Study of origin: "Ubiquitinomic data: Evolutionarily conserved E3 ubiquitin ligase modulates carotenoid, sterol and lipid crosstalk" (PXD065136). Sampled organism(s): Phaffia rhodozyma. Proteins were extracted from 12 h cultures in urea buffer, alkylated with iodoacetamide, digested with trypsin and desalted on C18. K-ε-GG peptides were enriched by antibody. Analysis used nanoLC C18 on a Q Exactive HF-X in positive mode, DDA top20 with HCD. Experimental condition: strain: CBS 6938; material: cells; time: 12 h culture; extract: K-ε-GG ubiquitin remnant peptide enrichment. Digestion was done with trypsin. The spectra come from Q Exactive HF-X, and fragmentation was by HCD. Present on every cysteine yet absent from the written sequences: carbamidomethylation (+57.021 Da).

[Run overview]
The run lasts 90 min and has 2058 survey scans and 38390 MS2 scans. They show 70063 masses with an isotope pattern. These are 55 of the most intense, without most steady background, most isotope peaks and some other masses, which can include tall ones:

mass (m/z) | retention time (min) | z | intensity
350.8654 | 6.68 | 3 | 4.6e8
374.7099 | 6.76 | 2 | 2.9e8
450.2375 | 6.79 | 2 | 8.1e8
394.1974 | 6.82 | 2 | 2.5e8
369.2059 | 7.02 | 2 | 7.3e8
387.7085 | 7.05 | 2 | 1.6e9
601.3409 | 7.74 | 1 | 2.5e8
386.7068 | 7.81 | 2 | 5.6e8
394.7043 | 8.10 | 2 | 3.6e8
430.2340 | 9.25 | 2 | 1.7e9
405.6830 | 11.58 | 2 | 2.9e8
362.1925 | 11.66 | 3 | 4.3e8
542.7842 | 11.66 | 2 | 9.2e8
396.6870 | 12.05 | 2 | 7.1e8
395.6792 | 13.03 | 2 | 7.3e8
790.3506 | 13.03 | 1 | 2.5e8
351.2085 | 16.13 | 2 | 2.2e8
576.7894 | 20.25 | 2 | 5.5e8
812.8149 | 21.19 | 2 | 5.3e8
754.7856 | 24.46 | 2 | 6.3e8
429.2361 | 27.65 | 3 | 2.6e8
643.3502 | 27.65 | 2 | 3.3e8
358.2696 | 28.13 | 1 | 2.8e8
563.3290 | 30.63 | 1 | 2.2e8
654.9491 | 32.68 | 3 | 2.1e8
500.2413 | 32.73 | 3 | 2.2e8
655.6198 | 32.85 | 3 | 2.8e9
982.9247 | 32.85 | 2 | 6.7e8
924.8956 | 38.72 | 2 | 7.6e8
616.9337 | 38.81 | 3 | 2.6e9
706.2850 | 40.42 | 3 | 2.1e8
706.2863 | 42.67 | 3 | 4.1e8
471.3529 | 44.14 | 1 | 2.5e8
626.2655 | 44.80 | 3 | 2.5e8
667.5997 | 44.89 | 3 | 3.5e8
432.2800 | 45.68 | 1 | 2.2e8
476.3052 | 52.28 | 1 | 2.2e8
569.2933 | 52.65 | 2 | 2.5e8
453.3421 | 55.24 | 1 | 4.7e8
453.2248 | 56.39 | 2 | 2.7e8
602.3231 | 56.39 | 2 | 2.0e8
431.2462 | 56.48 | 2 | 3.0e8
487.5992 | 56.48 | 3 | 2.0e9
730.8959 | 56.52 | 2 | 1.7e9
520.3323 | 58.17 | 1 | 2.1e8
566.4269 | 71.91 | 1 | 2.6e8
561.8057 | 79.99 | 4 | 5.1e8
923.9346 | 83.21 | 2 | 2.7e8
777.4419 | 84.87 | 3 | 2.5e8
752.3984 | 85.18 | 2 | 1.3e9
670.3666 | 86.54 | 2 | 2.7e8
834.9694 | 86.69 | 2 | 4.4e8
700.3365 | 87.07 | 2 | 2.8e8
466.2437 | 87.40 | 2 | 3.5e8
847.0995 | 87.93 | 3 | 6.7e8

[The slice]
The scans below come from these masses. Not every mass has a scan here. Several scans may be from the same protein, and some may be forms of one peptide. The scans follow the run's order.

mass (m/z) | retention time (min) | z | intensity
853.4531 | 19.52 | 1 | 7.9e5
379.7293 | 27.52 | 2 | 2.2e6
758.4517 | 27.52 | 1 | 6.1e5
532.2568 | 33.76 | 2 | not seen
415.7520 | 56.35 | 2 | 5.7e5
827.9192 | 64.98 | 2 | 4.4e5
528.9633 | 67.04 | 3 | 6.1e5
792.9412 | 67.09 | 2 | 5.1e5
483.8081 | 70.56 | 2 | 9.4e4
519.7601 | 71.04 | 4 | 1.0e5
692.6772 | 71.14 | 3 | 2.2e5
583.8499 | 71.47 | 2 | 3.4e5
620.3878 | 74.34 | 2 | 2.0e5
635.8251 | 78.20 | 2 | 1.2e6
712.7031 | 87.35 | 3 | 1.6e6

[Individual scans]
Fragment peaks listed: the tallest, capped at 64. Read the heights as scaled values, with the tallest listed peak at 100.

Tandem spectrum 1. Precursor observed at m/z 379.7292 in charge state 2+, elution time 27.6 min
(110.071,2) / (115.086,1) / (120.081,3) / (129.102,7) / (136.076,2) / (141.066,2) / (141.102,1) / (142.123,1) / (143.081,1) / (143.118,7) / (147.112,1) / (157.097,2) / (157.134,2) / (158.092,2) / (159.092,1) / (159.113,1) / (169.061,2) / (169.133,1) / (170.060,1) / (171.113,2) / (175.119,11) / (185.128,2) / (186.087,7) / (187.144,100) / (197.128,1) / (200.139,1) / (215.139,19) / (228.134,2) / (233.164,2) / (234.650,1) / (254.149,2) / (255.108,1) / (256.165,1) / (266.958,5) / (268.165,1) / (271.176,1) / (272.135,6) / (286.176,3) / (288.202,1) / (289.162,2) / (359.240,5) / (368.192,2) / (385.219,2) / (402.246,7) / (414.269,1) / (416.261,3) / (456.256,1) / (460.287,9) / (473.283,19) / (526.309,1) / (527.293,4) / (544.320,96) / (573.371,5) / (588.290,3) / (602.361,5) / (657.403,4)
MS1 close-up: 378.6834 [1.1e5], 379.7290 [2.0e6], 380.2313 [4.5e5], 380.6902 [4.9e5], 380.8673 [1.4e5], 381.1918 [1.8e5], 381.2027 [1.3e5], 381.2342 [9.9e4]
Proposed sequence: TLAALNR [0.99]
Explained peaks:
115.086 → int(AA-CO)
143.081 → int(AA)
157.134 → int(LA-CO)
158.092 → y_1-NH3
175.119 → y_1
185.128 → int(LA)
187.144 → a_2
197.128 → b_2-H2O
200.139 → int(LN-CO)
215.139 → b_2
228.134 → int(LN)
256.165 → int(LAA)
268.165 → b_3-H2O
272.135 → y_2-NH3
286.176 → b_3
289.162 → y_2
385.219 → y_3-NH3
402.246 → y_3
456.256 → y_4-NH3
473.283 → y_4
527.293 → y_5-NH3
544.320 → y_5
657.403 → y_6

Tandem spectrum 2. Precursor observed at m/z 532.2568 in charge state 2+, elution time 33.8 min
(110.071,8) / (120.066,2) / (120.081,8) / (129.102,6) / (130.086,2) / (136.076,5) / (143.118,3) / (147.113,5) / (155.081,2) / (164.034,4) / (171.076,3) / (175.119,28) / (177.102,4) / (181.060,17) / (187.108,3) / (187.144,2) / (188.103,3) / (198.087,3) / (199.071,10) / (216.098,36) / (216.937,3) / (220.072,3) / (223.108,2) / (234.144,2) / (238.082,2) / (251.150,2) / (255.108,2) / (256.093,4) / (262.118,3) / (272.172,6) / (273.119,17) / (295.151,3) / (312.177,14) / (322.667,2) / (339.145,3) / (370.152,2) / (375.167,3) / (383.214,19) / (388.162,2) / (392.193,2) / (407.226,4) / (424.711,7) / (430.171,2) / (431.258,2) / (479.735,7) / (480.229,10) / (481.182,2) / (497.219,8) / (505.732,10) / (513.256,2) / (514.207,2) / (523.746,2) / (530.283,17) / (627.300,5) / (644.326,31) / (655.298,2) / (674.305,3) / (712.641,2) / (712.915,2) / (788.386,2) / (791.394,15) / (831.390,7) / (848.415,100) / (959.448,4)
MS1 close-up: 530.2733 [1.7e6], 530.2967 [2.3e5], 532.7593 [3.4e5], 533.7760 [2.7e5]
Proposed sequence: SQGFNFAHR [0.99]
Explained peaks:
110.071 → immonium H
120.081 → immonium F
175.119 → y_1
188.103 → a_2
198.087 → b_2-H2O
199.071 → b_2-NH3
216.098 → b_2
255.108 → b_3-H2O
256.093 → b_3-NH3
262.118 → int(FN)
273.119 → b_3
295.151 → y_2-NH3
312.177 → y_2
322.667 → y_5 2+
383.214 → y_3
424.711 → y_7 2+
480.229 → y_8-NH3 2+
513.256 → y_4-NH3
523.746 → precursor-NH3 2+
530.283 → y_4
627.300 → y_5-NH3
644.326 → y_5
791.394 → y_6
831.390 → y_7-NH3
848.415 → y_7
959.448 → y_8-NH3

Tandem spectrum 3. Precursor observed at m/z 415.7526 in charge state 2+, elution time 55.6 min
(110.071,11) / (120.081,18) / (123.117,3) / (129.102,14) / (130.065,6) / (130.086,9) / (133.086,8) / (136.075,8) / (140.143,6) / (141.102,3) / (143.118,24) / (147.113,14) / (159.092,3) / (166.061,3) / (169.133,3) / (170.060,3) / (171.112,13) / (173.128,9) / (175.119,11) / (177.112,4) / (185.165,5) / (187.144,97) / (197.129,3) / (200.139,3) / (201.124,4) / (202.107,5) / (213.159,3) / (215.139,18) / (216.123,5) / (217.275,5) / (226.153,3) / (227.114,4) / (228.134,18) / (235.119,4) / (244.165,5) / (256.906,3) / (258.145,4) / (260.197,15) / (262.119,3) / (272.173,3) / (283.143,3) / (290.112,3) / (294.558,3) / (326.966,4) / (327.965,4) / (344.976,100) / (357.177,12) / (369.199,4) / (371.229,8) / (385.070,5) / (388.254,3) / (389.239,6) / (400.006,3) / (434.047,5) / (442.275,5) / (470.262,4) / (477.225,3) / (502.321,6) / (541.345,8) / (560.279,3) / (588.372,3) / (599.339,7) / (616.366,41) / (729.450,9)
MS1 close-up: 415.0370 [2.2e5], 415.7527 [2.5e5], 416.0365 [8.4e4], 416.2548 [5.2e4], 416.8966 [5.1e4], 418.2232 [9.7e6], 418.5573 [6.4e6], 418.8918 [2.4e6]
Proposed sequence: TLNLELK [0.99]
Explained peaks:
129.102 → y_1-H2O
130.086 → y_1-NH3
147.113 → y_1
187.144 → a_2
197.129 → b_2-H2O
215.139 → b_2
260.197 → y_2
357.177 → int(NLE)
371.229 → y_3-H2O
389.239 → y_3
470.262 → int(LNLE)
502.321 → y_4
599.339 → y_5-NH3
616.366 → y_5
729.450 → y_6

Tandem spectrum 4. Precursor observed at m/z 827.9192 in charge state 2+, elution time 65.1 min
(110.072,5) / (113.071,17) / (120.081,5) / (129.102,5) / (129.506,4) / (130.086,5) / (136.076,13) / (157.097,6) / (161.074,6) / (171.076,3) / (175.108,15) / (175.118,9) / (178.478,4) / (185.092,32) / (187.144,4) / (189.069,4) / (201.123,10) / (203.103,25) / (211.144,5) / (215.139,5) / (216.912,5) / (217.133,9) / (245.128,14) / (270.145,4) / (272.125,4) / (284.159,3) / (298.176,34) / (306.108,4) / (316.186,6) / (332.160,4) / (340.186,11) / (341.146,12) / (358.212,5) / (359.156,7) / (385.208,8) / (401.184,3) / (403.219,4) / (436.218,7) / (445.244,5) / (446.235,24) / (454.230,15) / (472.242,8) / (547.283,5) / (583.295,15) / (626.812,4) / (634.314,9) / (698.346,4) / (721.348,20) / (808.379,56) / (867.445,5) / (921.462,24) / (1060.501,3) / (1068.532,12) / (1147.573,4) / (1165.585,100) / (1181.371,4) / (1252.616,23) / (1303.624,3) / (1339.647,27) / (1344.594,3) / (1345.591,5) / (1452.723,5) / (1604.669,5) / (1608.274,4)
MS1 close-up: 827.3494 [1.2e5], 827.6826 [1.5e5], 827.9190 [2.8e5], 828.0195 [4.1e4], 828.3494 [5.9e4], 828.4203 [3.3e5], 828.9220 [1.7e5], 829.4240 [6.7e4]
Proposed sequence: TTLSSPFISSSTPSSR [0.99]
Explained peaks:
120.081 → immonium F
175.108 → a_2
175.118 → y_1
185.092 → b_2-H2O
187.144 → int(TL-CO)
201.123 → int(LS)
203.103 → b_2
215.139 → int(TL)
217.133 → int(PF-CO)
245.128 → int(PF)
272.125 → int(SSP)
298.176 → b_3-H2O
316.186 → b_3
332.160 → y_3-NH3
358.212 → int(PFI)
385.208 → b_4-H2O
403.219 → b_4
445.244 → int(SPFI)
446.235 → y_4
472.242 → b_5-H2O
547.283 → y_5
583.295 → y_11 2+
626.812 → y_12 2+
634.314 → y_6
721.348 → y_7
808.379 → y_8
921.462 → y_9
1068.532 → y_10
1147.573 → y_11-H2O
1165.585 → y_11
1252.616 → y_12
1339.647 → y_13
1452.723 → y_14

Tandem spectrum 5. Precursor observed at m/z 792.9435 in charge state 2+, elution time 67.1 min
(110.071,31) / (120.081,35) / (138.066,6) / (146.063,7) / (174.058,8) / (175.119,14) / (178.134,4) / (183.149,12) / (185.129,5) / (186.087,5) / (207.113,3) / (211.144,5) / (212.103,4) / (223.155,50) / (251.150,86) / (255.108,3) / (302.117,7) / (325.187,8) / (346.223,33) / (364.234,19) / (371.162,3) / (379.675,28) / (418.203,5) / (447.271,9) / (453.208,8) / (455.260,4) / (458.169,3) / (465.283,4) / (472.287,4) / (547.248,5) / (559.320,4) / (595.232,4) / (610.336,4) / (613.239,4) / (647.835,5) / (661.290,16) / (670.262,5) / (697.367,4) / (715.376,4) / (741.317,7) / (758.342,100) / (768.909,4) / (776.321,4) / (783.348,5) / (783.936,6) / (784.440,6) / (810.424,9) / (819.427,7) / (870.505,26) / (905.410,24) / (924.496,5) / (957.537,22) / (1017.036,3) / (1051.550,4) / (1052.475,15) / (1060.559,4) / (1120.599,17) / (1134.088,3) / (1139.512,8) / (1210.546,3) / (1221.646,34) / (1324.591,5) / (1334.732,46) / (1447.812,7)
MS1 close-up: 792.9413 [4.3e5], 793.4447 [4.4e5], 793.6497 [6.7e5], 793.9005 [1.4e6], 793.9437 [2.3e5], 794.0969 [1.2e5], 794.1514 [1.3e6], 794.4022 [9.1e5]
Proposed sequence: HLITYSPTISPSLR [0.99]
Explained peaks:
110.071 → immonium H
175.119 → y_1
223.155 → a_2
251.150 → b_2
346.223 → b_3-H2O
364.234 → b_3
447.271 → b_4-H2O
455.260 → y_4-NH3
465.283 → b_4
472.287 → y_4
559.320 → y_5
610.336 → b_5-H2O
697.367 → b_6-H2O
715.376 → b_6
783.936 → precursor-H2O 2+
784.440 → precursor-H2O 2+ isotope
870.505 → y_8
957.537 → y_9
1120.599 → y_10
1221.646 → y_11
1334.732 → y_12
1447.812 → y_13

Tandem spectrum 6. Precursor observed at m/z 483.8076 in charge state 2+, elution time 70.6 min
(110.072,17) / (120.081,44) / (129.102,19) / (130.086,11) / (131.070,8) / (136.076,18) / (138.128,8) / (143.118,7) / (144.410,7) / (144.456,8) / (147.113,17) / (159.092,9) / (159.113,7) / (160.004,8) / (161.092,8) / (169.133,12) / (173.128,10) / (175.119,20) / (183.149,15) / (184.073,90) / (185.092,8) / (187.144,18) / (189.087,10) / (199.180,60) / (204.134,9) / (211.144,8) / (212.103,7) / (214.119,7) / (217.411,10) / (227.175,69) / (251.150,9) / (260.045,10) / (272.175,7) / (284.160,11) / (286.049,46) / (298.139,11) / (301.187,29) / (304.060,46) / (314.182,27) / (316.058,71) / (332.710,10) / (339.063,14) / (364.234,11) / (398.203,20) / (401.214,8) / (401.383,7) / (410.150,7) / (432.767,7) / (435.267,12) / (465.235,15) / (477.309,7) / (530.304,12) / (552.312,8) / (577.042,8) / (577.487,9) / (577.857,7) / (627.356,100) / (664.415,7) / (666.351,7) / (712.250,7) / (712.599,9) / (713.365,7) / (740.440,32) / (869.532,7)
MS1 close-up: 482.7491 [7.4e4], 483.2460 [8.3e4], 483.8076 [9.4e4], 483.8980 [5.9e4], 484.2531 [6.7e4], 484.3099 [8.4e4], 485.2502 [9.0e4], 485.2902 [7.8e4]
Proposed sequence: LLLPNIQR [0.60]
Explained peaks:
175.119 → y_1
199.180 → a_2
227.175 → b_2
314.182 → y_5 2+
530.304 → y_4
627.356 → y_5
740.440 → y_6

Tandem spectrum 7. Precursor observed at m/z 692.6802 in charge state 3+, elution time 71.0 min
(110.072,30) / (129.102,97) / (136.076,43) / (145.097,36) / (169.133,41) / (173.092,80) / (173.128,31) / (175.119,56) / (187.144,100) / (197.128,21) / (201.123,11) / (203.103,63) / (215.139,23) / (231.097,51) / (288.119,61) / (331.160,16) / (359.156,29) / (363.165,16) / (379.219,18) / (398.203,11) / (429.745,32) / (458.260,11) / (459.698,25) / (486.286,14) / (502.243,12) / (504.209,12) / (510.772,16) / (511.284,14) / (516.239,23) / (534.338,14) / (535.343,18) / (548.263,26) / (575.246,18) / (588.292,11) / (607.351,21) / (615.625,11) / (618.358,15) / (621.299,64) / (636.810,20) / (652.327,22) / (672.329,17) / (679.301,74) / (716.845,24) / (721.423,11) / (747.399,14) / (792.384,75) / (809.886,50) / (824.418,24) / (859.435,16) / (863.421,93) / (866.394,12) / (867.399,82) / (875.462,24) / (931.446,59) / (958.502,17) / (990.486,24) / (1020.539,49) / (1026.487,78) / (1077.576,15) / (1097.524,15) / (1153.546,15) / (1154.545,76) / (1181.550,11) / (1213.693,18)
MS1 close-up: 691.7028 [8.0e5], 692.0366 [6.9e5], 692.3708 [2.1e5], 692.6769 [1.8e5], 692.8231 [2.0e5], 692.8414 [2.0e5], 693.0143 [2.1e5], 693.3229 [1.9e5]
Proposed sequence: TLKDWEQTMADRPESIR [0.99]
Explained peaks:
175.119 → y_1
187.144 → a_2
197.128 → b_2-H2O
215.139 → b_2
379.219 → y_6 2+
458.260 → b_4
588.292 → y_10 2+
621.299 → y_15 3+
652.327 → y_11 2+
716.845 → y_12 2+
809.886 → y_13 2+
867.399 → y_14 2+
931.446 → y_15 2+
Further peaks fit a co-eluting peptide: TEGAYAIMNQMR, charge 2, m/z 692.82; its peaks: b_2 231.097, b_3 288.119, b_4 359.156, y_4 548.263, y_5 679.301, y_6 792.384, y_7 863.421, y_8 1026.487, y_9 1097.524, y_10 1154.545

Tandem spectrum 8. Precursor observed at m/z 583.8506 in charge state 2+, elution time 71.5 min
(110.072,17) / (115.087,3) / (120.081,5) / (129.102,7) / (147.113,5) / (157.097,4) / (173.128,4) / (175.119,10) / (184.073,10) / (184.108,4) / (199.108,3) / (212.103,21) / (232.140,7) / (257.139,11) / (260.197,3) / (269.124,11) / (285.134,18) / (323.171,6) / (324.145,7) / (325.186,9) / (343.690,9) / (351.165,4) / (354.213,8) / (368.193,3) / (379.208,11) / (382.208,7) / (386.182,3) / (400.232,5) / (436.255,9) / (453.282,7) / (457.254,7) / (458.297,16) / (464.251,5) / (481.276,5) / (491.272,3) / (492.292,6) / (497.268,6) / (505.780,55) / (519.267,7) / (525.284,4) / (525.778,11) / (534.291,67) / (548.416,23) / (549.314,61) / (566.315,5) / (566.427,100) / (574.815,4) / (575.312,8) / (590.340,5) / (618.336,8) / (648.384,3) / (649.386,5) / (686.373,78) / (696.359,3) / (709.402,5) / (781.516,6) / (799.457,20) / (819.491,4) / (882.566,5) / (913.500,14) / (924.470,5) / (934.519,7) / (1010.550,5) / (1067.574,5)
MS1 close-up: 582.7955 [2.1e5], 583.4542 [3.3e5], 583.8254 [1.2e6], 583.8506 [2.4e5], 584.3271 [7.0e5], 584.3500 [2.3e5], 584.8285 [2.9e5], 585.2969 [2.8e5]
Proposed sequence: HFTPLIPTIK [0.90]
Explained peaks:
110.072 → immonium H
120.081 → immonium F
129.102 → y_1-H2O
147.113 → y_1
257.139 → a_2
260.197 → y_2
285.134 → b_2
386.182 → b_3
458.297 → y_4
709.402 → b_6
781.516 → y_7
882.566 → y_8

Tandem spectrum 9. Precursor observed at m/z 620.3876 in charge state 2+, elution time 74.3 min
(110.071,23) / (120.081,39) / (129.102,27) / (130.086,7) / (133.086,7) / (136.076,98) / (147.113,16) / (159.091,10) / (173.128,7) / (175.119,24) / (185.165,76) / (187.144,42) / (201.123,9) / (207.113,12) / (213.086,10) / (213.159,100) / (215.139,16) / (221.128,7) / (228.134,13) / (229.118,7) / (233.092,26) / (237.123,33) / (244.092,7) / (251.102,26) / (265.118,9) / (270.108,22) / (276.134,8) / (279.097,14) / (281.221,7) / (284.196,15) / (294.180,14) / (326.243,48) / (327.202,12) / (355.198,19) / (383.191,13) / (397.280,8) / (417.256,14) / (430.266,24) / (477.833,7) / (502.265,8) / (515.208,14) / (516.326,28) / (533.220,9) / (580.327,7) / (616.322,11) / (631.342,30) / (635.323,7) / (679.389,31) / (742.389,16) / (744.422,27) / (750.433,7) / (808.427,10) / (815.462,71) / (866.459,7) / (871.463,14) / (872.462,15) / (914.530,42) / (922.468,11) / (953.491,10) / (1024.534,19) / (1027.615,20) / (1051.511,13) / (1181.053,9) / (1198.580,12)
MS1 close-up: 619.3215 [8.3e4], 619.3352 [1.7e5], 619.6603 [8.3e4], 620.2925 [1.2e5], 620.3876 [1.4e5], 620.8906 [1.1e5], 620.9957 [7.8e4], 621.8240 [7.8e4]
Proposed sequence: VLLVAISNPSVK [0.99]
Explained peaks:
129.102 → y_1-H2O
130.086 → y_1-NH3
147.113 → y_1
185.165 → a_2
213.159 → b_2
284.196 → int(LVA)
326.243 → b_3
397.280 → int(LLVA)
430.266 → y_4
631.342 → y_6
744.422 → y_7
815.462 → y_8
914.530 → y_9
1027.615 → y_10

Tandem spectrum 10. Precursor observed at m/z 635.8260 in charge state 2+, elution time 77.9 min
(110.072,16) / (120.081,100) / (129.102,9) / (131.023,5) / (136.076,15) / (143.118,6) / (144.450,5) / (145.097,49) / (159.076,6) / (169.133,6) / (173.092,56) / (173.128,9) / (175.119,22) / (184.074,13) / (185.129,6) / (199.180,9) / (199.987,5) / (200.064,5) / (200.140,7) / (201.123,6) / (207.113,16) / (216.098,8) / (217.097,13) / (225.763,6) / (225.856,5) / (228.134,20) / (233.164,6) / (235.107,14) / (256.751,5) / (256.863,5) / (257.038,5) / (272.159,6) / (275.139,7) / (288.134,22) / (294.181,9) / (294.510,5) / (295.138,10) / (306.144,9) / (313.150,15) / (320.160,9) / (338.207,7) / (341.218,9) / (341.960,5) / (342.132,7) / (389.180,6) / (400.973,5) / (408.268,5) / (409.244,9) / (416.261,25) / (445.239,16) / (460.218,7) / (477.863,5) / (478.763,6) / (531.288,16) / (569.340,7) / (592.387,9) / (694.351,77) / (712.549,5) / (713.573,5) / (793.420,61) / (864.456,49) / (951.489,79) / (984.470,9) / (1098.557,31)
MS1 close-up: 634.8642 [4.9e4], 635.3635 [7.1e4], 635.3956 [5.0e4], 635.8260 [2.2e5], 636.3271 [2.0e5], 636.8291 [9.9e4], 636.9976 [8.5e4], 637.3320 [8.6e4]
Proposed sequence: TAFSAVYDQIR [0.99]
Explained peaks:
120.081 → immonium F
136.076 → immonium Y
145.097 → a_2
159.076 → int(SA)
173.092 → b_2
175.119 → y_1
207.113 → int(FS-CO)
217.097 → int(FS-H2O)
235.107 → int(FS)
288.134 → int(AFS-H2O)
306.144 → int(AFS)
320.160 → b_3
389.180 → b_4-H2O
416.261 → y_3
460.218 → b_5-H2O
531.288 → y_4
694.351 → y_5
793.420 → y_6
864.456 → y_7
951.489 → y_8
1098.557 → y_9

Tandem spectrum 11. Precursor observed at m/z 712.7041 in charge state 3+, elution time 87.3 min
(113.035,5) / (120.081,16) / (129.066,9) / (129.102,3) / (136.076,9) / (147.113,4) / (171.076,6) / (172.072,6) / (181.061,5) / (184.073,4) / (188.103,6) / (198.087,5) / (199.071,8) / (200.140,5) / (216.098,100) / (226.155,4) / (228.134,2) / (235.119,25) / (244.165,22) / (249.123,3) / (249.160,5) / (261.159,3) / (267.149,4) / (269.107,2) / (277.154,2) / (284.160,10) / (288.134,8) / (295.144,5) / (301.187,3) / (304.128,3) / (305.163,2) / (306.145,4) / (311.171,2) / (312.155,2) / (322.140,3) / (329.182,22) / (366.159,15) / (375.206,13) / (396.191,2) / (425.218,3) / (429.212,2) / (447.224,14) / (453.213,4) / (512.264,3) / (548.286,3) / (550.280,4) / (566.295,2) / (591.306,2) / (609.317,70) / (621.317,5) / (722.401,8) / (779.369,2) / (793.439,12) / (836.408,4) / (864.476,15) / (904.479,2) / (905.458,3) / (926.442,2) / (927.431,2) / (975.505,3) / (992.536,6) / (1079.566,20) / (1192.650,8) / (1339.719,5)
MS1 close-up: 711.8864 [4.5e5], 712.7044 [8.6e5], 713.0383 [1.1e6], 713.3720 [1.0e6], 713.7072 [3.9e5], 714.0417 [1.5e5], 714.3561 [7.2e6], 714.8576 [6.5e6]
Proposed sequence: TNLYGTFFLSQAAIPHMPK [0.99]
Explained peaks:
120.081 → immonium F
129.102 → y_1-H2O
136.076 → immonium Y
147.113 → y_1
188.103 → a_2
198.087 → b_2-H2O
199.071 → b_2-NH3
200.140 → int(NL-CO)
216.098 → b_2
226.155 → y_2-H2O
228.134 → int(NL)
235.119 → int(PH)
244.165 → y_2
249.123 → int(TF)
249.160 → int(LY-CO)
261.159 → int(FL)
267.149 → int(FF-CO)
269.107 → int(HM)
277.154 → int(LY)
288.134 → int(GTF-H2O)
295.144 → int(FF)
301.187 → a_3
304.128 → int(YGT-H2O)
305.163 → y_5 2+
306.145 → int(GTF)
311.171 → b_3-H2O
312.155 → b_3-NH3
322.140 → int(YGT)
329.182 → b_3
366.159 → int(PHM)
375.206 → y_3
396.191 → int(TFF)
453.213 → int(GTFF)
512.264 → y_4
609.317 → y_5
722.401 → y_6
779.369 → b_7-H2O
793.439 → y_7
864.476 → y_8
926.442 → b_8-H2O
927.431 → b_8-NH3
975.505 → y_9-NH3
992.536 → y_9
1079.566 → y_10
1192.650 → y_11
1339.719 → y_12

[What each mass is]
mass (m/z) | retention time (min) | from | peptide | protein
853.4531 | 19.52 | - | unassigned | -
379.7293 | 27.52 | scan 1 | TLAALNR | Ser thr protein phosphatase (A0A0F7SMR3)
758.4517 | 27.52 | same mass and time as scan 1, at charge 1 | TLAALNR | Ser thr protein phosphatase (A0A0F7SMR3)
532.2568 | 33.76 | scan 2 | SQGFNFAHR | Ser thr protein phosphatase (A0A0F7SMR3)
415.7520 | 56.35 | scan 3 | TLNLELK | Predicted short chain-type dehydrogenase (A0A0F7SMJ1)
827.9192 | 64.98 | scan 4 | TTLSSPFISSSTPSSR | Predicted short chain-type dehydrogenase (A0A0F7SMJ1)
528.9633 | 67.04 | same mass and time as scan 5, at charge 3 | HLITYSPTISPSLR | Ser thr protein phosphatase (A0A0F7SMR3)
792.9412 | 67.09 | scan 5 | HLITYSPTISPSLR | Ser thr protein phosphatase (A0A0F7SMR3)
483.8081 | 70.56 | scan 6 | LLLPNIQR (uncertain) | Ser thr protein phosphatase (A0A0F7SMR3), if the peptide is right
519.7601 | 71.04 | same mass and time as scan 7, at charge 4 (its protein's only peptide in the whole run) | TLKDWEQTMADRPESIR | Pre-mRNA-splicing factor 18 (A0A0F7SKS8) (rests on one peptide)
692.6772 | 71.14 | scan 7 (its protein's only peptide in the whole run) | TLKDWEQTMADRPESIR | Pre-mRNA-splicing factor 18 (A0A0F7SKS8) (rests on one peptide)
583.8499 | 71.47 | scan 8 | HFTPLIPTIK | Predicted short chain-type dehydrogenase (A0A0F7SMJ1)
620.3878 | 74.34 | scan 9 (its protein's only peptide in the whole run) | VLLVAISNPSVK | RNA-binding protein SART3 (RRM superfamily) (A0A0F7SEW3) (rests on one peptide)
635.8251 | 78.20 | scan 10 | TAFSAVYDQIR | Ser thr protein phosphatase (A0A0F7SMR3)
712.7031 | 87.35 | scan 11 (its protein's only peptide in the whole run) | TNLYGTFFLSQAAIPHMPK | Reductases with broad range of substrate specificities (A0A0F7SFW9) (rests on one peptide)

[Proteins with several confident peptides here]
- Scans 1, 2, 5 and 10: 4 peptides of Ser thr protein phosphatase (A0A0F7SMR3, Phaffia rhodozyma). These scans cover residues 76-89, 294-304, 322-328 and 375-383 of its 656 residues. Scan 6 may belong here too.
- Scans 3, 4 and 8: 3 peptides of Predicted short chain-type dehydrogenase (A0A0F7SMJ1, Phaffia rhodozyma). These scans cover residues 131-140, 189-195 and 213-228 of its 268 residues.